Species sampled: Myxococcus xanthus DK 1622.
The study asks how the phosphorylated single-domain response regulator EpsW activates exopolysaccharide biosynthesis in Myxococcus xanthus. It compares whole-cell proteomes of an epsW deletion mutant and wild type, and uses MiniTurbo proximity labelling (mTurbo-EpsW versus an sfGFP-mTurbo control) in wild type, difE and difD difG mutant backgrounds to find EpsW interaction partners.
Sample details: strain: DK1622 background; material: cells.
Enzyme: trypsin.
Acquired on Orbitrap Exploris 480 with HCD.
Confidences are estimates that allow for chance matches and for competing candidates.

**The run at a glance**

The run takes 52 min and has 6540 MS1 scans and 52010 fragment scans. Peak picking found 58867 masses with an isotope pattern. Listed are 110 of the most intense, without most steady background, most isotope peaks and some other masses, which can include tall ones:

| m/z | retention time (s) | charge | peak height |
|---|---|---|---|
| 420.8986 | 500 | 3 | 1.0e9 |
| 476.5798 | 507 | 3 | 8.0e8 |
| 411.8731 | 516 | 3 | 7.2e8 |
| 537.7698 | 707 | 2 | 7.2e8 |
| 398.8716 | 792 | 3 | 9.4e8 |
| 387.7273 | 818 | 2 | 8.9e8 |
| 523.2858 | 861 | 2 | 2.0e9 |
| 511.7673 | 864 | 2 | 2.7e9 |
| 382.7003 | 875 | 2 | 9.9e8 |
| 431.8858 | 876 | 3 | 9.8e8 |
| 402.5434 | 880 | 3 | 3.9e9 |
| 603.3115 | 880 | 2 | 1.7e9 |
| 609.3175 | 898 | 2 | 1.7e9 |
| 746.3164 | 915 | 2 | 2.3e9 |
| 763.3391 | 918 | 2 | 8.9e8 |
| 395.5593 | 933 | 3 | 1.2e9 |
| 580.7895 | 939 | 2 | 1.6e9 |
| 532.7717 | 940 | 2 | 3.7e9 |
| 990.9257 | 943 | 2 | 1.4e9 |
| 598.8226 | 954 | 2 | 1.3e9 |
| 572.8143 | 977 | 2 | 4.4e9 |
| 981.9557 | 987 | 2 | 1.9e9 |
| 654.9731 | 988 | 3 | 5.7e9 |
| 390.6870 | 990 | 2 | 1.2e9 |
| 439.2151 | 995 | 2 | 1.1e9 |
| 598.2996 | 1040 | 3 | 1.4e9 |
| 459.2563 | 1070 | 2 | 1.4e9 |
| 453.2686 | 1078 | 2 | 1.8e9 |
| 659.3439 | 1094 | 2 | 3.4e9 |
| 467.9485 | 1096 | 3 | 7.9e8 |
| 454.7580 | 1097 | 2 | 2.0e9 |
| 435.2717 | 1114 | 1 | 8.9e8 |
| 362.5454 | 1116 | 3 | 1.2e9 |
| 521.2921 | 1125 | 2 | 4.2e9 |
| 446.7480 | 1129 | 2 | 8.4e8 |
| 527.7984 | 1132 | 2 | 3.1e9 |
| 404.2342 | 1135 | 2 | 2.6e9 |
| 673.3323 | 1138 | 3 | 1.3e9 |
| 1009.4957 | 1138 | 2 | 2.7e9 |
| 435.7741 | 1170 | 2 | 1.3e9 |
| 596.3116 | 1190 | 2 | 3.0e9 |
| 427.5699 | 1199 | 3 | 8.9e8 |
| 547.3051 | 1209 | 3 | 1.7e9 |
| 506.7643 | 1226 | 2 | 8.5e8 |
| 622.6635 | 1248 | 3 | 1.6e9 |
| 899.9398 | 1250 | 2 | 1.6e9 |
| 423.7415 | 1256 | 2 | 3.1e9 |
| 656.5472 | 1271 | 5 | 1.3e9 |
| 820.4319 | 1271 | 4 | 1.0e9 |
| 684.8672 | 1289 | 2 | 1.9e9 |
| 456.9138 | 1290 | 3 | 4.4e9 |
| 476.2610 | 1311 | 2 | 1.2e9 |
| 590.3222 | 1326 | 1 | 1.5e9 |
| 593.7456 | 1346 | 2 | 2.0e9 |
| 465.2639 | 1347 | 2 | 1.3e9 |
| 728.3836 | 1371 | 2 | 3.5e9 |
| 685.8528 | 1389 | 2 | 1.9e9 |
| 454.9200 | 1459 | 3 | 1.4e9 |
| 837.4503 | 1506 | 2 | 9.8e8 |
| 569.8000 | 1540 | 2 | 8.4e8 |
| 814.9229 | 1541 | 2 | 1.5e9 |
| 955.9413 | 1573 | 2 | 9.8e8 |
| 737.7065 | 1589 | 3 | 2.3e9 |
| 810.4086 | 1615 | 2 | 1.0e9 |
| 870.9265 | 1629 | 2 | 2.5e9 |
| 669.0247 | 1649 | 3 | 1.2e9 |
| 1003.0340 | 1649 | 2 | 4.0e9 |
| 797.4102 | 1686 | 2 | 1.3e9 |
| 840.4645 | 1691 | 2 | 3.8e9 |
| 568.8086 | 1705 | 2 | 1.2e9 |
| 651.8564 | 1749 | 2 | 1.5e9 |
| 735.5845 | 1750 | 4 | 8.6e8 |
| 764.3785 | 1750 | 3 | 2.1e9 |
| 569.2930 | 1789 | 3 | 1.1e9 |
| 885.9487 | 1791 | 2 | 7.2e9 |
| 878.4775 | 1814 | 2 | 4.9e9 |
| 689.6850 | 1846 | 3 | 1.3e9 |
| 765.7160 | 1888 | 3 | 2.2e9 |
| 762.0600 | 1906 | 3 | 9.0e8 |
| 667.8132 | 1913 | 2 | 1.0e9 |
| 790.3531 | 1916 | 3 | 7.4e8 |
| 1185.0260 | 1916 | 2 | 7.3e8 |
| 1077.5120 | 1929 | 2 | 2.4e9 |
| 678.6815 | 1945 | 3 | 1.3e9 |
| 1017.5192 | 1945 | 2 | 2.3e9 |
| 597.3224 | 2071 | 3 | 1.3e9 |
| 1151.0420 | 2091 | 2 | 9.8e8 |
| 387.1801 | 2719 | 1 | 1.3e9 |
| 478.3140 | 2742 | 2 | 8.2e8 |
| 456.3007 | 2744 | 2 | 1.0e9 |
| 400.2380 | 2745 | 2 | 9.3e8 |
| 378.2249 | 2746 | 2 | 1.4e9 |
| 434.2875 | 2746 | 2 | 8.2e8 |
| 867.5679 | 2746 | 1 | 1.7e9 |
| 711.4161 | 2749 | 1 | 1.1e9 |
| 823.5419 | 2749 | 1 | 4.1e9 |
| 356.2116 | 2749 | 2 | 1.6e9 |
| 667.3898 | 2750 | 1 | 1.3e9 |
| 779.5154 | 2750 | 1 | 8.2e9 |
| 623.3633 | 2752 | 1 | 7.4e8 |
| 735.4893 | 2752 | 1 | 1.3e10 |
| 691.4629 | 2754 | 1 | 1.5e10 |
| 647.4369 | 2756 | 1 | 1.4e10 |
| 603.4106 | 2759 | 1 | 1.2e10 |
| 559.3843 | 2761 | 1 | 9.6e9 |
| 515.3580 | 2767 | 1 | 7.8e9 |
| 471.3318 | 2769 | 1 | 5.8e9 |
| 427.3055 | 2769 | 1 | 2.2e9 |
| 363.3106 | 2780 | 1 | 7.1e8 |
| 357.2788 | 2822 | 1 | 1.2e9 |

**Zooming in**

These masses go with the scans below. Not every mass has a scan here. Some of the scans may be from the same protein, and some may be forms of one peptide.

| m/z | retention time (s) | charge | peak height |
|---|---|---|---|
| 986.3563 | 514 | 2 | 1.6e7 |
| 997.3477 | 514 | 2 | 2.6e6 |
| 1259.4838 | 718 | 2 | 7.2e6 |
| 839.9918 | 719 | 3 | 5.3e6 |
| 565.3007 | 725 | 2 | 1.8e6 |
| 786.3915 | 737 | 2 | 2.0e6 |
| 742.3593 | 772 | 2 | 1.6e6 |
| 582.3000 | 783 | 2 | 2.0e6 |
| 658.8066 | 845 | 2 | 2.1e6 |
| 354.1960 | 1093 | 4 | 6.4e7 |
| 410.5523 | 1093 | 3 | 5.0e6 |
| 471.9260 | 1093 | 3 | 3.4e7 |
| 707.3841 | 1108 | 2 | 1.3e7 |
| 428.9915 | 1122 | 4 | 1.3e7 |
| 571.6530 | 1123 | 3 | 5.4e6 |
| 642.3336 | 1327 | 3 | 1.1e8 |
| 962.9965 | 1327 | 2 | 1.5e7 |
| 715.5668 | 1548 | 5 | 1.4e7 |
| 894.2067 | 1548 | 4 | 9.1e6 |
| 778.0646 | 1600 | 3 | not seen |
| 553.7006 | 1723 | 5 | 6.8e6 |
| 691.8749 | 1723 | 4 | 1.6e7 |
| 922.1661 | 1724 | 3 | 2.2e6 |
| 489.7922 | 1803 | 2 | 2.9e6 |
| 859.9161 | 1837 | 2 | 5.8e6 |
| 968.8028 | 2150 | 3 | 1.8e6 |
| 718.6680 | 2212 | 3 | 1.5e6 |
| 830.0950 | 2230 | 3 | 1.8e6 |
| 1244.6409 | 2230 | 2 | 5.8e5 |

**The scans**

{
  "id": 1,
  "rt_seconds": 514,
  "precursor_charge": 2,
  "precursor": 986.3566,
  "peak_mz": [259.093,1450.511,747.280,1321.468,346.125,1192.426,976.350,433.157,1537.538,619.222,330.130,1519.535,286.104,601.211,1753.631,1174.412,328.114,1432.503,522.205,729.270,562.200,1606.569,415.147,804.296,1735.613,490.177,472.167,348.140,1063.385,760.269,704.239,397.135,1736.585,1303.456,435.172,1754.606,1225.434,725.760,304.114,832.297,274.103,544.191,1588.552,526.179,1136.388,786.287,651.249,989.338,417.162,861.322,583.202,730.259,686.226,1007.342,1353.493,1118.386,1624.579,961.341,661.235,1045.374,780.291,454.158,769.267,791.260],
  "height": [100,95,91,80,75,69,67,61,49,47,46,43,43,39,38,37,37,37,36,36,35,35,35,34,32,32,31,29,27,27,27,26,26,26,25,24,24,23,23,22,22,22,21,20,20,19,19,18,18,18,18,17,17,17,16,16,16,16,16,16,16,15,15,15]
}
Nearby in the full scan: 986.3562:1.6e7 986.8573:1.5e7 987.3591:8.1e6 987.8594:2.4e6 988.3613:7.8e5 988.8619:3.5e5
Peak labels:
- 348.140: y3
- 435.172: y4
- 522.205: y5
- 651.249: y6
- 780.291: y7
- 1225.434: y12
- 1353.493: y13
- 274.103: b3
- 490.177: b5
- 619.222: b6
- 747.280: b7
- 804.296: b8
- 861.322: b9
- 976.350: b10
- 1063.385: b11
- 1192.426: b12
- 1321.468: b13
- 1450.511: b14
- 1537.538: b15
- 1624.579: b16
- 1753.631: b17
- 330.130: y3-H2O
- 417.162: y4-H2O
- 472.167: b5-H2O
- 601.211: b6-H2O
- 729.270: b7-H2O
- 730.259: b7-NH3
- 786.287: b8-H2O
- 1045.374: b11-H2O
- 1174.412: b12-H2O
- 1303.456: b13-H2O
- 1432.503: b14-H2O
- 1519.535: b15-H2O
- 1606.569: b16-H2O
- 1735.613: b17-H2O
- 1736.585: b17-NH3
- 259.093: EE internal
- 286.104: ESS-H2O internal
- 304.114: ESS internal
- 328.114: SEE-H2O internal
- 346.125: SEE internal
- 433.157: EESS internal
Proposed peptide: SEGSEEQGGDSEEESSEEA
Confidence: near certain, 99%
Alternatives: none close
Source protein: Small ribosomal subunit protein bS6 (rpsF, Q1D291)

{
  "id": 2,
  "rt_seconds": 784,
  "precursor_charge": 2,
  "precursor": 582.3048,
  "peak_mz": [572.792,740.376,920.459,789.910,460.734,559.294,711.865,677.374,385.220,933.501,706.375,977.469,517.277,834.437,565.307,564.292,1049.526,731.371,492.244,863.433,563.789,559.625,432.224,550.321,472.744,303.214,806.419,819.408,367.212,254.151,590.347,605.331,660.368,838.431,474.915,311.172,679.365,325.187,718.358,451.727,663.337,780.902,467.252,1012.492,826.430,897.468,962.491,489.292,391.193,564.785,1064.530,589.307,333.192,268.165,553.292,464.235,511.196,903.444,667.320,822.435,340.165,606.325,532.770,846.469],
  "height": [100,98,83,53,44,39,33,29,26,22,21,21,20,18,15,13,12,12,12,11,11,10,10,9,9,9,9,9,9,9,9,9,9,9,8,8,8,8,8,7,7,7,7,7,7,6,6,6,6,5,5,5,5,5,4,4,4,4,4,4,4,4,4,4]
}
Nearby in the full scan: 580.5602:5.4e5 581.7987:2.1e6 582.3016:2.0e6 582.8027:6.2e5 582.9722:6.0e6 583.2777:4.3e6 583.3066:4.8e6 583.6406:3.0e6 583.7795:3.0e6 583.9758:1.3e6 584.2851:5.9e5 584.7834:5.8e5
Peak labels:
- 303.214: y2
- 660.368: y5
- 846.469: y7
- 933.501: y8
- 467.252: y8 2+
- 1064.530: y9
- 532.770: y9 2+
Proposed peptide: VMSSVEIDRK
Confidence: likely, 75%
Alternatives: ISQQTLTSER picked at isotope +1 (long shot, 5%)
Another sequence also explains some of the peaks.
Source protein: Lipoprotein (MXAN_6185, Q1CZ57), if the peptide is right
Further peaks fit a co-eluting peptide: APVGPGGAKDAFETSSKK, charge 3, m/z 582.97; its peaks: b3 268.165, b4 325.187, y5 550.321, y6 679.365, y7 826.430, y8 897.468, y9 1012.492

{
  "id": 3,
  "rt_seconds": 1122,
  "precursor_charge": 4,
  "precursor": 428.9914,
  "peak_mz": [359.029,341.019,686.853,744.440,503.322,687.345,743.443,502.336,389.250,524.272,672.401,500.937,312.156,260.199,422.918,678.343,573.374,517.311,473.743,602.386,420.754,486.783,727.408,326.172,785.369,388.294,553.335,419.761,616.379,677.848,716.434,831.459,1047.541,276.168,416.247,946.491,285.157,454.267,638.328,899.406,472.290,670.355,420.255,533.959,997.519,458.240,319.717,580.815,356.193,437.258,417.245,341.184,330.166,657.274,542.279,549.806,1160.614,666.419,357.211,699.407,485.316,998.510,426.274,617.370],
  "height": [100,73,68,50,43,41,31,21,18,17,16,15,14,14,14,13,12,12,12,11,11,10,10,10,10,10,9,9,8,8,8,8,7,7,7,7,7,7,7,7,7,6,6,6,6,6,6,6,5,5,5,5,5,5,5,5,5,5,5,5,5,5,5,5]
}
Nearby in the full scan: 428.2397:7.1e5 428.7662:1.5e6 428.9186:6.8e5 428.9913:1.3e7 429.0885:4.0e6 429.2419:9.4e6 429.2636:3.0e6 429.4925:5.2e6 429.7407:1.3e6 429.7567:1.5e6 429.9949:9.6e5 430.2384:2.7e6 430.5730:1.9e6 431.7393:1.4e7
Peak labels:
- 260.199: y2
- 388.294: y3
- 503.322: y4
- 602.386: y5
- 716.434: y6
- 831.459: y7
- 946.491: y8
- 473.743: y8 2+
- 1047.541: y9
- 524.272: y9 2+
- 1160.614: y10
- 580.815: y10 2+
- 638.328: y11 2+
- 686.853: y12 2+
- 458.240: y12 3+
- 500.937: y13 3+
- 533.959: y14 3+
- 553.335: b5
- 666.419: b6
- 997.519: b9
- 485.316: y4-H2O
- 699.407: y6-NH3
- 677.848: y12-H2O 2+
- 678.343: y12-NH3 2+
- 312.156: DLT-H2O internal
- 326.172: PDL internal
- 330.166: DLT internal
- 341.184: KPD internal
- 454.267: KPDL internal
- 657.274: PDLTDD internal
Proposed peptide: LVKPDLTDDNVDKLK
Confidence: near certain, 99%
Alternatives: none close
Source protein: Small ribosomal subunit protein bS6 (rpsF, Q1D291)

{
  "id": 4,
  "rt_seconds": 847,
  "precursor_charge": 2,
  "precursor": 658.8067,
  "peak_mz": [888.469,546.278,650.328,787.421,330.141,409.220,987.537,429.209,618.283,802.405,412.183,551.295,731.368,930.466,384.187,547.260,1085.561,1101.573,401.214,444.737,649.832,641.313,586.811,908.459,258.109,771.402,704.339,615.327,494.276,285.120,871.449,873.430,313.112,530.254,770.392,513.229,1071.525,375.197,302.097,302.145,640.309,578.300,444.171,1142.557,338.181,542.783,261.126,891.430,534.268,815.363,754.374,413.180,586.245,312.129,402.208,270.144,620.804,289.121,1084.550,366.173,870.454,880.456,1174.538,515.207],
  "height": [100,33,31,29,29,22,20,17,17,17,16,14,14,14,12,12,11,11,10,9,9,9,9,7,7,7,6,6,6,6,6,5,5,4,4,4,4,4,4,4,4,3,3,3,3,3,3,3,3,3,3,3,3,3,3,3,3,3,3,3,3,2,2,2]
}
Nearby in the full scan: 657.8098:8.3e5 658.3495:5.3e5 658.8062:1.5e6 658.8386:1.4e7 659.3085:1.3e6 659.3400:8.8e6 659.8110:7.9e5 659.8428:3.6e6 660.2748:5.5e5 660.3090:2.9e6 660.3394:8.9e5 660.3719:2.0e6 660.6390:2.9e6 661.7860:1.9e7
Peak labels:
- 375.197: y3
- 618.283: y6
- 731.368: y7
- 802.405: y8
- 873.430: y9
- 930.466: y10
- 530.254: y11 2+
- 1174.538: y12
- 258.109: b3
- 444.171: b5
- 515.207: b6
- 586.245: b7
Proposed peptide: AADEGAALAGDAER
Confidence: very likely, 90%
Alternatives: none close
Source protein: Methyl-accepting chemotaxis protein (MXAN_6962, Q1CWZ6)
Further peaks fit a co-eluting peptide: SGANVTQLHYAR, charge 2, m/z 658.84; its peaks: b4 330.141, y3 409.220, b5 429.209, y4 546.278, b8 771.402, y6 787.421, y7 888.469, b9 908.459, y8 987.537, b10 1071.525, y9 1101.573, b11 1142.557

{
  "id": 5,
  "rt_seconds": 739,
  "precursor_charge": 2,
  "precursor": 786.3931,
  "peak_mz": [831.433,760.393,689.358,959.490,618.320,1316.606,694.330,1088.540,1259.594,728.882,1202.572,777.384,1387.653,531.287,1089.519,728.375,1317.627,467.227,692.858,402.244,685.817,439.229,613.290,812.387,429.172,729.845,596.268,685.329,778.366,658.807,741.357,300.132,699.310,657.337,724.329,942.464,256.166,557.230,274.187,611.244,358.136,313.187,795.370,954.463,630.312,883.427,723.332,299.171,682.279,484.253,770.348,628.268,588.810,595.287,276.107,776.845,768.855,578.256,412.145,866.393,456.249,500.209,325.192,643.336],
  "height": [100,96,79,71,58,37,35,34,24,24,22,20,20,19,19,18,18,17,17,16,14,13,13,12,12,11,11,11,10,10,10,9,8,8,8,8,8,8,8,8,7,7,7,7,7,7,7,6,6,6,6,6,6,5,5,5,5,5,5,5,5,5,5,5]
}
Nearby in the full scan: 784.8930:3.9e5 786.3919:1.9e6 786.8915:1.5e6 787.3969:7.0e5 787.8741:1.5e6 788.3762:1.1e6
Peak labels:
- 274.187: y2
- 402.244: y3
- 531.287: y4
- 618.320: y5
- 689.358: y6
- 760.393: y7
- 831.433: y8
- 959.490: y9
- 1088.540: y10
- 1202.572: y11
- 1259.594: y12
- 1316.606: y13
- 658.807: y13 2+
- 1387.653: y14
- 694.330: y14 2+
- 729.845: y15 2+
- 256.166: b3
- 313.187: b4
- 484.253: b6
- 613.290: b7
- 741.357: b8
- 812.387: b9
- 883.427: b10
- 954.463: b11
- 942.464: y9-NH3
- 685.329: y14-H2O 2+
- 685.817: y14-NH3 2+
- 467.227: b6-NH3
- 595.287: b7-H2O
- 596.268: b7-NH3
- 723.332: b8-H2O
- 724.329: b8-NH3
- 795.370: b9-NH3
- 866.393: b10-NH3
- 777.384: precursor-H2O 2+
- 300.132: AGGN internal
- 358.136: GGNE internal
- 429.172: GNEQ internal
Proposed peptide: LAAGGNEQAAASEQVR
Confidence: near certain, 99%
Alternatives: none close
Source protein: Methyl-accepting chemotaxis protein (MXAN_6962, Q1CWZ6)

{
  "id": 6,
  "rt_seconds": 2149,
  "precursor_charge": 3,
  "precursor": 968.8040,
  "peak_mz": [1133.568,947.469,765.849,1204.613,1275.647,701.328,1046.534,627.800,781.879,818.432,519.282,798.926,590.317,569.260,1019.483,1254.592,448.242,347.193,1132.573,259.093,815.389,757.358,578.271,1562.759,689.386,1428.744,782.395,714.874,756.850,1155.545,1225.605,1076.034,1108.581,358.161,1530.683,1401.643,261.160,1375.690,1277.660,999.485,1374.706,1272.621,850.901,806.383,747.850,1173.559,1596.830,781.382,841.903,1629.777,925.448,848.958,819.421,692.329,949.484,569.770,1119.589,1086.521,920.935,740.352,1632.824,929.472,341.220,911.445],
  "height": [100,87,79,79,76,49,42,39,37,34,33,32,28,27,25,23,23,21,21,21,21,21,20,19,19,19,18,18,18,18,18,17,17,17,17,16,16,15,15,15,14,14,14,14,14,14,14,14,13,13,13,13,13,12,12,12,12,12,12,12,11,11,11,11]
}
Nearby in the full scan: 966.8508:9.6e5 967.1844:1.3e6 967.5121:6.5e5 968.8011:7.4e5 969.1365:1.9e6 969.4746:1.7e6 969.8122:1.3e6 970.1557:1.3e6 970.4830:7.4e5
Peak labels:
- 347.193: y3
- 448.242: y4
- 519.282: y5
- 590.317: y6
- 689.386: y7
- 818.432: y8
- 947.469: y9
- 1046.534: y10
- 1133.568: y11
- 1204.613: y12
- 1275.647: y13
- 1374.706: y14
- 1632.824: y16
- 740.352: b7
- 999.485: b10
- 1086.521: b11
- 1173.559: b12
- 1272.621: b13
- 1401.643: b14
- 701.328: b14 2+
- 1530.683: b15
- 765.849: b15 2+
- 1629.777: b16
- 815.389: b16 2+
- 850.901: b17 2+
- 929.472: y9-H2O
- 1155.545: b12-H2O
- 578.271: b12-H2O 2+
- 1254.592: b13-H2O
- 627.800: b13-H2O 2+
- 692.329: b14-H2O 2+
- 756.850: b15-H2O 2+
- 806.383: b16-H2O 2+
- 841.903: b17-H2O 2+
- 920.935: b19-H2O 2+
- 259.093: EE internal
- 358.161: VEE internal
- 757.358: b15-H2O 2+ M+1
Proposed peptide: TLETHSASTASSVEEVAASVEEVAATAEK
Confidence: near certain, 99%
Alternatives: none close
Source protein: Methyl-accepting chemotaxis protein (MXAN_6962, Q1CWZ6)

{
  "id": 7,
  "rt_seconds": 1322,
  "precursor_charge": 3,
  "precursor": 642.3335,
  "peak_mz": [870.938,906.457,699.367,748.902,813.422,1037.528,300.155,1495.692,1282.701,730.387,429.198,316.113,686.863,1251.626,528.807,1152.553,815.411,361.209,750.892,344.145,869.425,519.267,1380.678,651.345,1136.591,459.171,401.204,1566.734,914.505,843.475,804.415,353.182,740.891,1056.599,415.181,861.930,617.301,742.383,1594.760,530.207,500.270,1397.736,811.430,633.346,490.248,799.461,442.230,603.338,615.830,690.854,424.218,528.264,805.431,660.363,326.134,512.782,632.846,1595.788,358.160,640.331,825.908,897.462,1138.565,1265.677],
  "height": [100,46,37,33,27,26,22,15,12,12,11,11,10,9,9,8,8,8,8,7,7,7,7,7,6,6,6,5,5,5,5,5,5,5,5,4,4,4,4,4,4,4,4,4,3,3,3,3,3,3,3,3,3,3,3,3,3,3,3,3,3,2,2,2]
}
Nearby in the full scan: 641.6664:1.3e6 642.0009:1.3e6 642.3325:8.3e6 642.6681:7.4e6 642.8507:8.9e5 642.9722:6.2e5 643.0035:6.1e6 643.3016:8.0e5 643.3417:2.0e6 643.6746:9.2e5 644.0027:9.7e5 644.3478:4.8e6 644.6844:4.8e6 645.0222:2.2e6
Peak labels:
- 361.209: y3
- 490.248: y4
- 603.338: y5
- 799.461: y7
- 1056.599: y9
- 528.807: y9 2+
- 1282.701: y11
- 1397.736: y12
- 699.367: y12 2+
- 748.902: y13 2+
- 813.422: y14 2+
- 870.938: y15 2+
- 906.457: y16 2+
- 300.155: b3
- 429.198: b4
- 528.264: b5
- 1265.677: y11-NH3
- 632.846: y11-H2O 2+
- 633.346: y11-NH3 2+
- 690.854: y12-NH3 2+
- 804.415: y14-H2O 2+
- 861.930: y15-H2O 2+
- 401.204: a4
- 500.270: a5
- 316.113: ADE internal
- 326.134: DEV-H2O internal
- 344.145: DEV internal
- 358.160: LED internal
- 415.181: ADEV internal
- 459.171: DEVD internal
Proposed peptide: LADEVDPETRPVLEDVK
Confidence: near certain, 99%
Alternatives: none close
Source protein: Small ribosomal subunit protein bS6 (rpsF, Q1D291)

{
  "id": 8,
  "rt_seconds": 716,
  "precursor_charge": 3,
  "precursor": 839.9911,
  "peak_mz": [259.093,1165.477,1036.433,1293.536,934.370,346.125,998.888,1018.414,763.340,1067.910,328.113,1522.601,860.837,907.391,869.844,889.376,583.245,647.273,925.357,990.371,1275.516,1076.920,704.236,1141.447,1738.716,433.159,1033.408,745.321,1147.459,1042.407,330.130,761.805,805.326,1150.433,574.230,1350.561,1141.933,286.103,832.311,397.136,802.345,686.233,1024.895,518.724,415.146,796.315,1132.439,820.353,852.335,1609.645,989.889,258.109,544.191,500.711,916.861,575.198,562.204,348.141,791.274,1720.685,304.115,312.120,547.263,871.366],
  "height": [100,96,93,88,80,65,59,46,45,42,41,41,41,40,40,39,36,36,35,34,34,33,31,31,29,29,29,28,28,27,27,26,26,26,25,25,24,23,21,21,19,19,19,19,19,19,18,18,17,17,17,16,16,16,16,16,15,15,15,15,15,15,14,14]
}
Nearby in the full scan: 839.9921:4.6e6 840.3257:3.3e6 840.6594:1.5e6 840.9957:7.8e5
Compared with scan 1, the neutral mass is about 546.25 Da heavier. The peaks in common include scan 1's y3. Moved by the same mass: that scan's b3 to 820.353 (b8 here), b5 to 1036.433 (b10 here), b6 to 1165.477 (b11 here), b7 to 1293.536 (b12 here), b8 to 1350.561 (b13 here).
Peak labels:
- 348.141: y3
- 547.263: b5
- 763.340: b7
- 820.353: b8
- 907.391: b9
- 1036.433: b10
- 518.724: b10 2+
- 1165.477: b11
- 583.245: b11 2+
- 1293.536: b12
- 647.273: b12 2+
- 1350.561: b13
- 1522.601: b15
- 761.805: b15 2+
- 1609.645: b16
- 805.326: b16 2+
- 869.844: b17 2+
- 934.370: b18 2+
- 998.888: b19 2+
- 1042.407: b20 2+
- 1150.433: b22 2+
- 330.130: y3-H2O
- 745.321: b7-H2O
- 802.345: b8-H2O
- 889.376: b9-H2O
- 1018.414: b10-H2O
- 1147.459: b11-H2O
- 574.230: b11-H2O 2+
- 1275.516: b12-H2O
- 796.315: b16-H2O 2+
- 1720.685: b17-H2O
- 860.837: b17-H2O 2+
- 925.357: b18-H2O 2+
- 989.889: b19-H2O 2+
- 990.371: b19-NH3 2+
- 1033.408: b20-H2O 2+
- 1076.920: b21-H2O 2+
- 1141.447: b22-H2O 2+
- 1141.933: b22-NH3 2+
- 258.109: EQ internal
- 259.093: EE internal
- 286.103: ESS-H2O internal
- 304.115: ESS internal
- 328.113: SEE-H2O internal
- 346.125: SEE internal
- 433.159: EESS internal
Proposed peptide: EGGFRSEGSEEQGGDSEEESSEEA
Confidence: near certain, 99%
Alternatives: none close
Source protein: Small ribosomal subunit protein bS6 (rpsF, Q1D291)

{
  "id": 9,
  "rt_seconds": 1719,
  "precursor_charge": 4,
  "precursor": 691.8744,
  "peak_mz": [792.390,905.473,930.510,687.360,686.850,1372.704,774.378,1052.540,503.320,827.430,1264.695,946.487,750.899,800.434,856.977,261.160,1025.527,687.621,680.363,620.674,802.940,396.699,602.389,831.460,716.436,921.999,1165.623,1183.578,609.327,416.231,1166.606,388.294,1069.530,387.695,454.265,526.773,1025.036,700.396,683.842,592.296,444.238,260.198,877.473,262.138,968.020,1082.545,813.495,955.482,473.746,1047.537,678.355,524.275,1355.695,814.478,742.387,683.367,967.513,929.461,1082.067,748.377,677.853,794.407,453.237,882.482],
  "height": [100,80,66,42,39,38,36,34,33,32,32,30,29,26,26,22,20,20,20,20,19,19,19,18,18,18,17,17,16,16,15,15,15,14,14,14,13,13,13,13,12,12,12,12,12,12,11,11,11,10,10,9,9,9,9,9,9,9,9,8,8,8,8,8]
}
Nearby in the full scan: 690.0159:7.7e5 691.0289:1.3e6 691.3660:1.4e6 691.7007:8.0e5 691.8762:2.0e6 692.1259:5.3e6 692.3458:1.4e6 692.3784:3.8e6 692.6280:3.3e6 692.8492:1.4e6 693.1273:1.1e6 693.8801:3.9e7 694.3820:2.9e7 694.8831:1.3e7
Relative to scan 3, the neutral mass is about 1051.53 Da heavier. Shared peaks include that scan's y5, y6, y7, y8, y8 2+, y9, y9 2+ and y12 2+.
Peak labels:
- 260.198: y2
- 388.294: y3
- 503.320: y4
- 602.389: y5
- 716.436: y6
- 831.460: y7
- 416.231: y7 2+
- 946.487: y8
- 473.746: y8 2+
- 1047.537: y9
- 524.275: y9 2+
- 1372.704: y12
- 686.850: y12 2+
- 750.899: y13 2+
- 800.434: y14 2+
- 856.977: y15 2+
- 930.510: y16 2+
- 620.674: y16 3+
- 792.390: b6
- 396.699: b6 2+
- 905.473: b7
- 453.237: b7 2+
- 1052.540: b8
- 526.773: b8 2+
- 1165.623: b9
- 1264.695: b10
- 802.940: b13 2+
- 967.513: b16 2+
- 1025.036: b17 2+
- 1082.067: b18 2+
- 929.461: y8-NH3
- 677.853: y12-H2O 2+
- 742.387: y13-NH3 2+
- 921.999: y16-NH3 2+
- 774.378: b6-H2O
- 387.695: b6-H2O 2+
- 444.238: b7-H2O 2+
- 877.473: a7
- 687.621: precursor-NH3 4+
- 261.160: IF internal
- 454.265: KPDL internal
- 678.355: y12-H2O 2+ M+1
- 968.020: b16 2+ M+1
Proposed peptide: LREYETIFLVKPDLTDDNVDKLK
Confidence: near certain, 99%
Alternatives: none close
Source protein: Small ribosomal subunit protein bS6 (rpsF, Q1D291)
Further peaks fit a co-eluting peptide: SLNNQFASFIDK, charge 2, m/z 692.35; its peaks: y2 262.138, y5 609.327, y6 680.363, y7 827.430, y9 1069.530, y10 1183.578

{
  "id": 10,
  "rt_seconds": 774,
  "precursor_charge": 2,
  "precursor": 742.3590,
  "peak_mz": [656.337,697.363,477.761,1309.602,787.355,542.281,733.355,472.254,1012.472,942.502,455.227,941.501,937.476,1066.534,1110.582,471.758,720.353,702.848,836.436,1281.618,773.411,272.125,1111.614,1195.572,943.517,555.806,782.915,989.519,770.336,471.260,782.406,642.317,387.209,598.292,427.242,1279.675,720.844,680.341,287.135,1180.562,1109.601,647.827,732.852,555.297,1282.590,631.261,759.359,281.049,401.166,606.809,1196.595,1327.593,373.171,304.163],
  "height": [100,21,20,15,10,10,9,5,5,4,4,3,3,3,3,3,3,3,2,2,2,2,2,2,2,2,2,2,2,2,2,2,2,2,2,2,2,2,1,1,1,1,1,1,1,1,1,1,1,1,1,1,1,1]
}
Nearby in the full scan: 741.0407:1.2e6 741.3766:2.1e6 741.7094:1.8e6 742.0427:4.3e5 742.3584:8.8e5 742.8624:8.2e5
Peak labels:
- 304.163: y2
- 472.254: y4
- 697.363: y7
- 427.242: y8 2+
- 477.761: y9 2+
- 542.281: y10 2+
- 606.809: y11 2+
- 656.337: y12 2+
- 272.125: b3
- 401.166: b4
- 631.261: b6
- 787.355: b7
- 1012.472: b10
- 1180.562: b12
- 1309.602: b13
- 287.135: y2-NH3
- 455.227: y4-NH3
- 680.341: y7-NH3
- 836.436: y8-NH3
- 937.476: y9-NH3
- 1066.534: y10-NH3
- 1195.572: y11-NH3
- 598.292: y11-NH3 2+
- 647.827: y12-NH3 2+
- 770.336: b7-NH3
- 373.171: a4
- 1281.618: a13
- 733.355: precursor-H2O 2+
Proposed peptide: GDVEETRPGAPAER
Confidence: near certain, 99%
Alternatives: none close
Source protein: Small ribosomal subunit protein bS6 (rpsF, Q1D291)

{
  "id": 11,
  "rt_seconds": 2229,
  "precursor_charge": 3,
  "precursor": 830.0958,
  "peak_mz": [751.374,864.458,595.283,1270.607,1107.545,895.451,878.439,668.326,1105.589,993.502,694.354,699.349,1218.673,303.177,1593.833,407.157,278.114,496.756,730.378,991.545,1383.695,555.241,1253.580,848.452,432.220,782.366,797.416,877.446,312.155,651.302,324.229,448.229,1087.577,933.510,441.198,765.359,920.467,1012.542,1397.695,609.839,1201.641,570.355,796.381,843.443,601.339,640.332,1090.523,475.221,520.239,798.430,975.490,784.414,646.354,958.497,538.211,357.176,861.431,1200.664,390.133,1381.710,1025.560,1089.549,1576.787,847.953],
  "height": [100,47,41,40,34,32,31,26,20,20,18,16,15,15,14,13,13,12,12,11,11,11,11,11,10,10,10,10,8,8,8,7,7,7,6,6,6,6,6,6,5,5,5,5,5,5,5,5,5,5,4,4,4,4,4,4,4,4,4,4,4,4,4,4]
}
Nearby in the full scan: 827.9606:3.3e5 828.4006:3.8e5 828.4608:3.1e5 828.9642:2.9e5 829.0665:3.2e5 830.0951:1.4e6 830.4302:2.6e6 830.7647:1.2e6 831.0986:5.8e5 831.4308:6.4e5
Peak labels:
- 303.177: y3
- 432.220: y4
- 595.283: y5
- 694.354: y6
- 751.374: y7
- 864.458: y8
- 993.502: y9
- 1107.545: y10
- 1270.607: y11
- 1383.695: y12
- 1593.833: y14
- 797.416: y14 2+
- 668.326: b6
- 782.366: b7
- 895.451: b8
- 1105.589: b10
- 1218.673: b11
- 1090.523: y10-NH3
- 1253.580: y11-NH3
- 651.302: b6-NH3
- 877.446: b8-H2O
- 1087.577: b10-H2O
- 1200.664: b11-H2O
- 1201.641: b11-NH3
- 640.332: a6
- 278.114: YN internal
- 312.155: PVD internal
- 324.229: LPL internal
- 357.176: ENL internal
- 407.157: YNE internal
- 441.198: PVDE internal
- 520.239: IYNE internal
- 555.241: PVDEN internal
- 601.339: PLIYN internal
- 730.378: PLIYNE internal
Proposed peptide: QVPVDENLPLIYNELGVYEGAR
Confidence: near certain, 99%
Alternatives: none close
Source protein: Lipoprotein (MXAN_6185, Q1CZ57)

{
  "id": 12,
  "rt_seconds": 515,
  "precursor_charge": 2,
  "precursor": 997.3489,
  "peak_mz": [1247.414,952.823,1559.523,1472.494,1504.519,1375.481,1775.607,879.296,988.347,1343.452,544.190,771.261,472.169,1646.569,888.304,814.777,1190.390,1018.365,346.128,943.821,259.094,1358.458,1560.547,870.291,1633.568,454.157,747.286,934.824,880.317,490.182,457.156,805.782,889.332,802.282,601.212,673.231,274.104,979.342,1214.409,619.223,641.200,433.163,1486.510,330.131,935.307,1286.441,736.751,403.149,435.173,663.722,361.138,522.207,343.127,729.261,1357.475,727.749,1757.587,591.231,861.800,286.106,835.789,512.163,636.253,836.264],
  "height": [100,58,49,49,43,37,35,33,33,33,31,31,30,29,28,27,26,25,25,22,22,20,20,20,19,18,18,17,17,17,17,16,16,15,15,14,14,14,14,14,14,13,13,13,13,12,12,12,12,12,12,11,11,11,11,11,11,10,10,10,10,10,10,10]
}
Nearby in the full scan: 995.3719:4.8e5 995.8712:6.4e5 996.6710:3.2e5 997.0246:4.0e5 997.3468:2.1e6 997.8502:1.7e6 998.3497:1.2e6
Against scan 1, this peptide measures about 21.98 Da heavier. Recurring here: scan 1's b3, b5, b6, b7, y4 and y5. Moved by the same mass: that scan's b12 to 1214.409, b13 to 1343.452, b14 to 1472.494, b15 to 1559.523, b16 to 1646.569.
Peak labels:
- 435.173: y4
- 522.207: y5
- 1018.365: y9
- 1190.390: y11
- 1247.414: y12
- 1375.481: y13
- 1504.519: y14
- 1633.568: y15
- 274.104: b3
- 361.138: b4
- 490.182: b5
- 619.223: b6
- 747.286: b7
- 1214.409: b12
- 1343.452: b13
- 1472.494: b14
- 1559.523: b15
- 1646.569: b16
- 1775.607: b17
- 330.131: y3-H2O
- 1357.475: y13-H2O
- 1358.458: y13-NH3
- 1486.510: y14-H2O
- 343.127: b4-H2O
- 472.169: b5-H2O
- 601.212: b6-H2O
- 729.261: b7-H2O
- 1757.587: b17-H2O
- 591.231: a6
- 988.347: precursor-H2O 2+
- 259.094: EE internal
- 346.128: SEE internal
- 403.149: EGSE internal
Proposed peptide: SEGSEEQGGDSEEESSEEA and a sodium ion in place of a proton (+21.982 Da), position not fixed by the fragments
Confidence: very likely, 90%
Alternatives: none close
Source protein: Small ribosomal subunit protein bS6 (rpsF, Q1D291)

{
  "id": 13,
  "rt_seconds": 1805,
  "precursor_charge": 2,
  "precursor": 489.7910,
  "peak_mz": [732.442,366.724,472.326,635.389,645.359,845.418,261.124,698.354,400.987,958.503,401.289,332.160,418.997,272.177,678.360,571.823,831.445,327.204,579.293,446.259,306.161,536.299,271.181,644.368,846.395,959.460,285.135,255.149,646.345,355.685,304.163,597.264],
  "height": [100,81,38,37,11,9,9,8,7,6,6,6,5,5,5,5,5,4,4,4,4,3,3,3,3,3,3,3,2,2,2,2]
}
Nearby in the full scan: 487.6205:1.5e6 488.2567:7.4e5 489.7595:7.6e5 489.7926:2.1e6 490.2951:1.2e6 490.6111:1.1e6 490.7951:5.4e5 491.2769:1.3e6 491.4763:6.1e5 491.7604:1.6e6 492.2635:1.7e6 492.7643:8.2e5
Peak labels:
- 401.289: y3
- 472.326: y4
- 635.389: y5
- 732.442: y6
- 366.724: y6 2+
- 261.124: PY internal
- 332.160: PYA internal
Proposed peptide: FVPYALLR
Confidence: near certain, 99%
Alternatives: none close
Source protein: Lipoprotein (MXAN_6185, Q1CZ57)
Further peaks fit a co-eluting peptide: ALAAALLFHDEGLK, charge 3, m/z 490.28; its peaks: b4 327.204, y4 446.259, y7 845.418, y8 958.503

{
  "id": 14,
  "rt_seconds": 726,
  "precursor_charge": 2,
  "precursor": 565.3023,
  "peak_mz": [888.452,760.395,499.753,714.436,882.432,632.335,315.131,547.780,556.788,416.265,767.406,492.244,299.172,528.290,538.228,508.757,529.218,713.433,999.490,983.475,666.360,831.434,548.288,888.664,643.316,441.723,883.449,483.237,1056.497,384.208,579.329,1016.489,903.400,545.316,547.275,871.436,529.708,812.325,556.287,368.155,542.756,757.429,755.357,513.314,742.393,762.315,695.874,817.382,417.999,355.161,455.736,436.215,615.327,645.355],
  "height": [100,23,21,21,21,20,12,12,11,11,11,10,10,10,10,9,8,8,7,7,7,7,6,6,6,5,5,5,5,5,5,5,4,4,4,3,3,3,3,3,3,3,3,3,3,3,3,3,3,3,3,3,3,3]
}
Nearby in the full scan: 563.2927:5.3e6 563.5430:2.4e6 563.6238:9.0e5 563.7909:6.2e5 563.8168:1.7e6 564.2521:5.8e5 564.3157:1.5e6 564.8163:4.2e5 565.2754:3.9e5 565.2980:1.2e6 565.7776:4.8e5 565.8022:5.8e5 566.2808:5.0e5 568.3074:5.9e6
Peak labels:
- 416.265: y4
- 632.335: y6
- 760.395: y7
- 831.434: y8
- 888.452: y9
- 508.757: y10 2+
- 299.172: b3
- 742.393: y7-H2O
- 871.436: y9-NH3
- 436.215: y9-NH3 2+
- 999.490: y10-NH3
- 499.753: y10-H2O 2+
- 556.788: precursor-NH3 2+
Proposed peptide: LQGAQSEGLAR
Confidence: near certain, 99%
Alternatives: none close
Source protein: Methyl-accepting chemotaxis protein (MXAN_6962, Q1CWZ6)
Further peaks fit a co-eluting peptide: FTDTSEKFR, charge 2, m/z 565.78; its peaks: y4 579.329, y5 666.360, y6 767.406, y7 882.432, y8 983.475

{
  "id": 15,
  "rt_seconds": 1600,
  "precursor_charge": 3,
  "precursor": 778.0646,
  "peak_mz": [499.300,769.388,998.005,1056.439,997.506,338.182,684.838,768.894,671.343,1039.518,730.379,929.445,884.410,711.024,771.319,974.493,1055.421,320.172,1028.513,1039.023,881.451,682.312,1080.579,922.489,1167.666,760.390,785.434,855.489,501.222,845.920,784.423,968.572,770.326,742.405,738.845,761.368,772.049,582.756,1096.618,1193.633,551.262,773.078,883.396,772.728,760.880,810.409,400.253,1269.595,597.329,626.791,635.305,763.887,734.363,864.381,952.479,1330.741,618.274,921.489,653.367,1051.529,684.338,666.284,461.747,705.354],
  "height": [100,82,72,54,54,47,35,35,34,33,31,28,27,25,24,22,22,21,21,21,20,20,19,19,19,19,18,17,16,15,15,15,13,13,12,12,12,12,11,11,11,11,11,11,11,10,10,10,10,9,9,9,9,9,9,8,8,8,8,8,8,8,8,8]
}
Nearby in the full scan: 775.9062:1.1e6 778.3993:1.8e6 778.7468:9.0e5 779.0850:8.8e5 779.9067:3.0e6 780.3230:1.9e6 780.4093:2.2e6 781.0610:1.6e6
Peak labels:
- 400.253: y4
- 742.405: y7
- 855.489: y8
- 968.572: y9
- 1096.618: y10
- 1167.666: y11
- 1330.741: y12
- 997.506: y18 2+
- 711.024: y19 3+
- 338.182: b3
- 864.381: b8
- 501.222: b9 2+
- 582.756: b10 2+
- 618.274: b11 2+
- 682.312: b12 2+
- 738.845: b13 2+
- 597.329: y6-NH3
- 320.172: b3-H2O
- 772.049: precursor-NH3 3+
- 998.005: y18 2+ M+1
Proposed peptide: SIHPDNAEHYAQLLQDVGPVK picked at isotope +1
Confidence: very likely, 90%
Alternatives: none close
Source protein: Polyketide synthase (MXAN_4527, Q1D3S8)

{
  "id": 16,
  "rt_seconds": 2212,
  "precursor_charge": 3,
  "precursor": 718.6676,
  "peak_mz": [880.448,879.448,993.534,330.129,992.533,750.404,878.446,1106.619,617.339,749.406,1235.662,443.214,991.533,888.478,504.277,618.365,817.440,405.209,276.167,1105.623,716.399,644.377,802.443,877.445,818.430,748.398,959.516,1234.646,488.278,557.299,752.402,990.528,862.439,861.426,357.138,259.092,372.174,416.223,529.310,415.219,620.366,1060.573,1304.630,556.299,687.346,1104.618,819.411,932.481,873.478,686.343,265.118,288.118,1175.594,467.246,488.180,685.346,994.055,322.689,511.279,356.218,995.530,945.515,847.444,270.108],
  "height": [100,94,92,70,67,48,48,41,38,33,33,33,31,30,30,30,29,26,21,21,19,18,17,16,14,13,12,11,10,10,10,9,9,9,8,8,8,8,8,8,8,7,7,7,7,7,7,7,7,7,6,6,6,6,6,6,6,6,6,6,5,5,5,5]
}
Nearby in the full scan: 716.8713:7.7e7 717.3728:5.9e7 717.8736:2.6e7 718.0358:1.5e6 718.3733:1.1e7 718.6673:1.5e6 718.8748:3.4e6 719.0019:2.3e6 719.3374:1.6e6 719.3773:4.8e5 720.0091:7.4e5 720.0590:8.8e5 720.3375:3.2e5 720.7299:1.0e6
Peak labels:
- 488.278: y4
- 716.399: y6
- 817.440: y7
- 888.478: y8
- 959.516: y9
- 1060.573: y10
- 1175.594: y11
- 1304.630: y12
- 288.118: b3
- 270.108: b3-H2O
- 357.138: b4-H2O
- 488.180: b5-H2O
Proposed peptide: DATSMASSVEDTAATVEELAR
Confidence: very likely, 90%
Alternatives: none close
Source protein: Methyl-accepting chemotaxis protein (MXAN_6962, Q1CWZ6)

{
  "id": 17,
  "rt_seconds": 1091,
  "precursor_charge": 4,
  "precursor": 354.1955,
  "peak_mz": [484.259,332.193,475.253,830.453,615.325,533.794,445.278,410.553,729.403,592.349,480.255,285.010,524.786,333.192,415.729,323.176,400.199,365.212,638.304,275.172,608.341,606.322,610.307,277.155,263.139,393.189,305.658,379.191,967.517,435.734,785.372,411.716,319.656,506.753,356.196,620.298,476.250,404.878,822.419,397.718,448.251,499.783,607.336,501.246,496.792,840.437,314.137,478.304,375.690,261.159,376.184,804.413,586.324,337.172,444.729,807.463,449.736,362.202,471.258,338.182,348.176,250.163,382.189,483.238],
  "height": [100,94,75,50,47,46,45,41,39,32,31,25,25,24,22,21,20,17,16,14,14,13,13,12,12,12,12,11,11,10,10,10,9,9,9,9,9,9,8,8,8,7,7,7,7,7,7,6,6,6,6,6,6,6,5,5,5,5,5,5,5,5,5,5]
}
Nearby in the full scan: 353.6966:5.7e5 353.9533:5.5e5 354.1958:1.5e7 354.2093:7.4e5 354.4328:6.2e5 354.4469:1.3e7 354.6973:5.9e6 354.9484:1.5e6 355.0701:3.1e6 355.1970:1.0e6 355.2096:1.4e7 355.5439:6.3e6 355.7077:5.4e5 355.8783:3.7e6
Peak labels:
- 275.172: y3
- 332.193: y4
- 445.278: y5
- 592.349: y6
- 729.403: y7
- 365.212: y7 2+
- 830.453: y8
- 415.729: y8 2+
- 967.517: y9
- 484.259: y9 2+
- 323.176: y9 3+
- 533.794: y10 2+
- 356.196: y10 3+
- 615.325: y11 2+
- 410.553: y11 3+
- 448.251: y12 3+
- 822.419: b7
- 411.716: b7 2+
- 475.253: y9-H2O 2+
- 524.786: y10-H2O 2+
- 606.322: y11-H2O 2+
- 804.413: b7-H2O
- 476.250: b8-H2O 2+
- 261.159: FL internal
- 263.139: YV internal
- 277.155: IY internal
- 338.182: VHT internal
- 400.199: YVH internal
- 501.246: YVHT internal
Proposed peptide: AIYVHTHFLGGAK
Confidence: near certain, 99%
Alternatives: none close
Source protein: Small ribosomal subunit protein bS6 (rpsF, Q1D291)

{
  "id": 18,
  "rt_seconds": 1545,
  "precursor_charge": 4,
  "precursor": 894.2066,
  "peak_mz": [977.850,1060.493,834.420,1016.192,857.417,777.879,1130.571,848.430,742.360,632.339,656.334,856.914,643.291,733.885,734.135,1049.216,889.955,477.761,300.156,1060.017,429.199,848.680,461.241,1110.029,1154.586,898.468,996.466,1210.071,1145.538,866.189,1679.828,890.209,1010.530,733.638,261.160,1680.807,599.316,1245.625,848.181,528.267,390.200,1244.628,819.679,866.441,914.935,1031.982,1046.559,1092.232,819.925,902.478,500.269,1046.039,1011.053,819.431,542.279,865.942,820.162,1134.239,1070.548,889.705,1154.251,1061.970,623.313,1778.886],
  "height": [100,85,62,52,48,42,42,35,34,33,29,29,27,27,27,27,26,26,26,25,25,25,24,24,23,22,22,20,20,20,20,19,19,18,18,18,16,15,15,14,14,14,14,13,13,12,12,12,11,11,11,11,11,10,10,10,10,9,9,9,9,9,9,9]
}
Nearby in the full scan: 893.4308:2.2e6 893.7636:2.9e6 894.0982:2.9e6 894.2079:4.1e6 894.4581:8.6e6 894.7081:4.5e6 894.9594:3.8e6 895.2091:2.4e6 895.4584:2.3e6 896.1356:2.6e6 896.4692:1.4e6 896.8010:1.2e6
Compared with scan 7, the neutral mass is about 1648.82 Da heavier. Shared peaks include scan 7's b3, b4 and b5.
Peak labels:
- 477.761: y9 2+
- 542.279: y10 2+
- 656.334: y12 2+
- 742.360: y14 2+
- 777.879: y15 2+
- 834.420: y16 2+
- 898.468: y17 2+
- 599.316: y17 3+
- 632.339: y18 3+
- 902.478: y25 3+
- 977.850: y27 3+
- 1016.192: y28 3+
- 1049.216: y29 3+
- 1092.232: y30 3+
- 1130.571: y31 3+
- 848.181: y31 4+
- 1154.251: y32 3+
- 865.942: y32 4+
- 300.156: b3
- 429.199: b4
- 528.267: b5
- 643.291: b6
- 1679.828: b15
- 1778.886: b16
- 889.955: b16 2+
- 1010.530: b18 2+
- 1046.039: b19 2+
- 500.269: a5
- 889.705: precursor-H2O 4+
- 848.430: y31 4+ M+1
- 848.680: y31 4+ M+2
- 866.189: y32 4+ M+1
- 866.441: y32 4+ M+2
- 1154.586: y32 3+ M+1
Proposed peptide: LADEVDPETRPVLEDVKLAGDVEETRPGAPAER
Confidence: very likely, 90%
Alternatives: none close
Source protein: Small ribosomal subunit protein bS6 (rpsF, Q1D291)

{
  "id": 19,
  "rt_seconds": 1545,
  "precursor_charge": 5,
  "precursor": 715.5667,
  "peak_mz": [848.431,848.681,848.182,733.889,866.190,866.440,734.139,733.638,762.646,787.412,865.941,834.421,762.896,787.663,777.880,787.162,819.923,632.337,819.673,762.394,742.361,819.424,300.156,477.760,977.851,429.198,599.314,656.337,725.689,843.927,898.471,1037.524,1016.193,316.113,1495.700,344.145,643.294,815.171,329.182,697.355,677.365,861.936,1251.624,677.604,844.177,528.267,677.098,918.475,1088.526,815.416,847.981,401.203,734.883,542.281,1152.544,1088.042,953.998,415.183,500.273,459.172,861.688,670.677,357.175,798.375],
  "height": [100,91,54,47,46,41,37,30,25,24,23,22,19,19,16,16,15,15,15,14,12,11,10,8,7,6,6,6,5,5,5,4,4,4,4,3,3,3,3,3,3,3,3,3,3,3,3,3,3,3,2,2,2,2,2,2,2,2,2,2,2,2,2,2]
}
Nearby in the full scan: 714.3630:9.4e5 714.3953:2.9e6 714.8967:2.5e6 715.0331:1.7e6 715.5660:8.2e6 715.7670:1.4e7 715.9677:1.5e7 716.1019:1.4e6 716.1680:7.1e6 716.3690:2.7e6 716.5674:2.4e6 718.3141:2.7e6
The same neutral mass as scan 18, in a different charge state and at about the same time. Recurring here: that scan's y14 2+, y15 2+, y16 2+, y17 2+, y17 3+, y18 3+, y27 3+ and y28 3+.
Peak labels:
- 477.760: y9 2+
- 542.281: y10 2+
- 656.337: y12 2+
- 742.361: y14 2+
- 777.880: y15 2+
- 834.421: y16 2+
- 898.471: y17 2+
- 599.314: y17 3+
- 632.337: y18 3+
- 670.677: y19 3+
- 977.851: y27 3+
- 1016.193: y28 3+
- 300.156: b3
- 429.198: b4
- 528.267: b5
- 643.294: b6
- 953.998: b17 2+
- 401.203: a4
- 500.273: a5
Proposed peptide: LADEVDPETRPVLEDVKLAGDVEETRPGAPAER
Confidence: very likely, 90%
Alternatives: none close
Source protein: Small ribosomal subunit protein bS6 (rpsF, Q1D291)

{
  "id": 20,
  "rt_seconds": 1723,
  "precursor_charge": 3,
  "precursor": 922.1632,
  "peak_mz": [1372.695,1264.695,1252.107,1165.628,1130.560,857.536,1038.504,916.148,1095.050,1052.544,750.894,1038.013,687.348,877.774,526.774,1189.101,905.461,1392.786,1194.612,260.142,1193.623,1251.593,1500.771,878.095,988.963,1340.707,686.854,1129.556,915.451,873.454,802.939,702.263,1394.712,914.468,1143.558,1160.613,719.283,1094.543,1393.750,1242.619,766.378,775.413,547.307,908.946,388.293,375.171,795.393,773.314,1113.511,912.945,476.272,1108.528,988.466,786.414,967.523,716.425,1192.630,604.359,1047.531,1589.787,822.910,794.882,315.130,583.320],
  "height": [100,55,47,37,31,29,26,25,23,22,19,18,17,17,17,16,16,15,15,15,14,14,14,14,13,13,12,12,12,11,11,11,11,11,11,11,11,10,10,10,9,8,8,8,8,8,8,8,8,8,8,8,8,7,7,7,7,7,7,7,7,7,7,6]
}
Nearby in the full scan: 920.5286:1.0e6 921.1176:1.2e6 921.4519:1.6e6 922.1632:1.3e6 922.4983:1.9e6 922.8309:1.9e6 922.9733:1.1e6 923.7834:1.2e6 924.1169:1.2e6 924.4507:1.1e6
Same neutral mass as scan 9, in a different charge state and at about the same time. Recurring here: that scan's b13 2+, b16 2+, y3, y6, y9, y12, y12 2+ and y13 2+.
Peak labels:
- 388.293: y3
- 716.425: y6
- 1047.531: y9
- 1160.613: y10
- 1372.695: y12
- 686.854: y12 2+
- 1500.771: y13
- 750.894: y13 2+
- 905.461: b7
- 1052.544: b8
- 526.774: b8 2+
- 1165.628: b9
- 583.320: b9 2+
- 1264.695: b10
- 1392.786: b11
- 802.939: b13 2+
- 967.523: b16 2+
- 1189.101: b20 2+
- 916.148: precursor-H2O 3+
Proposed peptide: LREYETIFLVKPDLTDDNVDKLK
Confidence: very likely, 90%
Alternatives: none close
Source protein: Small ribosomal subunit protein bS6 (rpsF, Q1D291)
Further peaks fit a co-eluting peptide: MKDQAIVC(cam)NIGHFDNEIEVASLEK, charge 3, m/z 920.78; its peaks: b2 260.142, b3 375.171, y4 476.272, y5 547.307, b6 687.348, b7 786.414

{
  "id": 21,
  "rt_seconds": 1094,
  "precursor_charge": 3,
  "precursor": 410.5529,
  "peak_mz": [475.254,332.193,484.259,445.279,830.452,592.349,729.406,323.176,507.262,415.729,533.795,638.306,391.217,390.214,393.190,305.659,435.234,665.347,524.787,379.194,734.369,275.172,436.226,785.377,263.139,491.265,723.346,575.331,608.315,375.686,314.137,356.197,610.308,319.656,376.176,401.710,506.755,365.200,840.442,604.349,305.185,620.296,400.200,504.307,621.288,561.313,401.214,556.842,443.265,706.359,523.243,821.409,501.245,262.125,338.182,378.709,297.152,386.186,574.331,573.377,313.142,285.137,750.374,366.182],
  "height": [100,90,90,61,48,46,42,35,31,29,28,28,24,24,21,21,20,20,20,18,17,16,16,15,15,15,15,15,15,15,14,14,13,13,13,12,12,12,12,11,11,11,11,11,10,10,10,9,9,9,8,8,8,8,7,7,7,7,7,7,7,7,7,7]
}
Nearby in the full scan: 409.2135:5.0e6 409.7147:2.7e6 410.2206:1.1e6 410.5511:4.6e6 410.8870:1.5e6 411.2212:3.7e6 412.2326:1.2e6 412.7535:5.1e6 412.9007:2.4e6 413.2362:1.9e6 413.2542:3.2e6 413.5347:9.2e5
Against scan 17, the neutral mass is about 184.12 Da lighter. The two peak together, so the shorter may have broken off the longer in the ion source. The peaks in common include scan 17's y6, y7, y8, y8 2+, y9 2+, y9 3+, y10 2+ and y10 3+. Shifted by that mass, divided by the ion's charge: that scan's b7 to 638.306 (b5 here), b7 2+ to 319.656 (b5 2+ here).
Peak labels:
- 275.172: y3
- 332.193: y4
- 445.279: y5
- 592.349: y6
- 729.406: y7
- 830.452: y8
- 415.729: y8 2+
- 484.259: y9 2+
- 323.176: y9 3+
- 533.795: y10 2+
- 356.197: y10 3+
- 263.139: b2
- 400.200: b3
- 501.245: b4
- 638.306: b5
- 319.656: b5 2+
- 785.377: b6
- 393.190: b6 2+
- 506.755: b9 2+
- 475.254: y9-H2O 2+
- 524.787: y10-H2O 2+
- 620.296: b5-H2O
- 610.308: a5
- 285.137: HF internal
- 338.182: VHT internal
- 376.176: HTH internal
- 386.186: THF internal
- 523.243: HTHF internal
Proposed peptide: YVHTHFLGGAK
Confidence: near certain, 99%
Alternatives: none close
Source protein: Small ribosomal subunit protein bS6 (rpsF, Q1D291)

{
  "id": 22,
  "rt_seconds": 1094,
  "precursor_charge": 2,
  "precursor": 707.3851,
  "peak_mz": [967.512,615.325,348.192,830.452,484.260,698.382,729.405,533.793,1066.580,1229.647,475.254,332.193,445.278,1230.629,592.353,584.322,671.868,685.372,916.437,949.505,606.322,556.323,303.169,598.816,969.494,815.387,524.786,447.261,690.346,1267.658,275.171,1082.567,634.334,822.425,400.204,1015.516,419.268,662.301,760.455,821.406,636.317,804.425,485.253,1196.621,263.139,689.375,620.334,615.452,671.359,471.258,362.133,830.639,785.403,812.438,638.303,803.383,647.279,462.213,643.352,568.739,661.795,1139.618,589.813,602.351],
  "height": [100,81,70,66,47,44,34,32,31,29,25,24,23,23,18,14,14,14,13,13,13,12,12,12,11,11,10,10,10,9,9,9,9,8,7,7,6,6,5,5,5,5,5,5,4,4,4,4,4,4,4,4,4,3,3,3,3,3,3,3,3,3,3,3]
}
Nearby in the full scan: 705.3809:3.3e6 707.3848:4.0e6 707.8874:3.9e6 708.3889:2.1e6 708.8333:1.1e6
The same neutral mass as scan 17, in a different charge state and at about the same time. Shared peaks include scan 17's y4, y5, y7, y8, y9, y9 2+, y10 2+ and y11 2+.
Peak labels:
- 275.171: y3
- 332.193: y4
- 445.278: y5
- 729.405: y7
- 830.452: y8
- 967.512: y9
- 484.260: y9 2+
- 1066.580: y10
- 533.793: y10 2+
- 1229.647: y11
- 615.325: y11 2+
- 671.868: y12 2+
- 348.192: b3
- 447.261: b4
- 584.322: b5
- 685.372: b6
- 822.425: b7
- 969.494: b8
- 485.253: b8 2+
- 1196.621: b11
- 598.816: b11 2+
- 1267.658: b12
- 634.334: b12 2+
- 812.438: y8-H2O
- 949.505: y9-H2O
- 475.254: y9-H2O 2+
- 524.786: y10-H2O 2+
- 606.322: y11-H2O 2+
- 589.813: b11-H2O 2+
- 419.268: a4
- 556.323: a5
- 698.382: precursor-H2O 2+
- 263.139: YV internal
Proposed peptide: AIYVHTHFLGGAK
Confidence: near certain, 99%
Alternatives: none close
Source protein: Small ribosomal subunit protein bS6 (rpsF, Q1D291)

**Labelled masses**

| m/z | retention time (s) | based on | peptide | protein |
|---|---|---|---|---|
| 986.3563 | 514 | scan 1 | SEGSEEQGGDSEEESSEEA | rpsF |
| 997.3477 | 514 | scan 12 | SEGSEEQGGDSEEESSEEA with a sodium ion in place of a proton (+21.982 Da) (unlocalised) | rpsF |
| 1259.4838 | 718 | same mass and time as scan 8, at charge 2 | EGGFRSEGSEEQGGDSEEESSEEA | rpsF |
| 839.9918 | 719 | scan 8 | EGGFRSEGSEEQGGDSEEESSEEA | rpsF |
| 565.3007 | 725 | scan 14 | LQGAQSEGLAR | Methyl-accepting chemotaxis protein (Q1CWZ6) |
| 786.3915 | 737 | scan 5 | LAAGGNEQAAASEQVR | Methyl-accepting chemotaxis protein (Q1CWZ6) |
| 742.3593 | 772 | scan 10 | GDVEETRPGAPAER | rpsF |
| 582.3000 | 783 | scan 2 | VMSSVEIDRK (uncertain) | Lipoprotein (Q1CZ57), if the peptide is right |
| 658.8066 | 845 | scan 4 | AADEGAALAGDAER | Methyl-accepting chemotaxis protein (Q1CWZ6) |
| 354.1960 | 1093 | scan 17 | AIYVHTHFLGGAK | rpsF |
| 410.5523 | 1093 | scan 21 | YVHTHFLGGAK | rpsF |
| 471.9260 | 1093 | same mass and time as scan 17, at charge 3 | AIYVHTHFLGGAK | rpsF |
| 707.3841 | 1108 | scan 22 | AIYVHTHFLGGAK | rpsF |
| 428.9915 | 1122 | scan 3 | LVKPDLTDDNVDKLK | rpsF |
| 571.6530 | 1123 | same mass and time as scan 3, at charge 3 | LVKPDLTDDNVDKLK | rpsF |
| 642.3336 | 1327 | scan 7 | LADEVDPETRPVLEDVK | rpsF |
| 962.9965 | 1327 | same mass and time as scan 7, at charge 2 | LADEVDPETRPVLEDVK | rpsF |
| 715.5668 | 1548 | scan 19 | LADEVDPETRPVLEDVKLAGDVEETRPGAPAER | rpsF |
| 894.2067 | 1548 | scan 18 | LADEVDPETRPVLEDVKLAGDVEETRPGAPAER | rpsF |
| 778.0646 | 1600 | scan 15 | SIHPDNAEHYAQLLQDVGPVK picked at isotope +1 | Polyketide synthase (Q1D3S8) |
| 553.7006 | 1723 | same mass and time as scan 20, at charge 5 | LREYETIFLVKPDLTDDNVDKLK | rpsF |
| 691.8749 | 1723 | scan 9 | LREYETIFLVKPDLTDDNVDKLK | rpsF |
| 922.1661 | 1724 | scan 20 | LREYETIFLVKPDLTDDNVDKLK | rpsF |
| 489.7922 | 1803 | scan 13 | FVPYALLR | Lipoprotein (Q1CZ57) |
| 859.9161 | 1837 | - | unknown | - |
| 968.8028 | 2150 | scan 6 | TLETHSASTASSVEEVAASVEEVAATAEK | Methyl-accepting chemotaxis protein (Q1CWZ6) |
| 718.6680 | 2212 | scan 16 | DATSMASSVEDTAATVEELAR | Methyl-accepting chemotaxis protein (Q1CWZ6) |
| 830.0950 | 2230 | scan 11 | QVPVDENLPLIYNELGVYEGAR | Lipoprotein (Q1CZ57) |
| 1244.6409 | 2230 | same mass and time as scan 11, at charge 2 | QVPVDENLPLIYNELGVYEGAR | Lipoprotein (Q1CZ57) |

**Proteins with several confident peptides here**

- Scans 1, 3, 7, 8, 9, 10, 12, 17, 18, 19, 20, 21 and 22: 9 peptides of Small ribosomal subunit protein bS6 (rpsF, Q1D291). These scans cover residues 10-32, 67-79 and 102-158 of its 158 residues.
- Scans 4, 5, 6, 14 and 16: 5 peptides of Methyl-accepting chemotaxis protein (MXAN_6962, Q1CWZ6). These scans cover residues 14-29, 199-219, 230-258, 444-457 and 787-797 of its 821 residues.
- Scans 11 and 13: 2 peptides of Lipoprotein (MXAN_6185, Q1CZ57). These scans cover residues 159-166 and 245-266 of its 274 residues. Scan 2 may belong here too.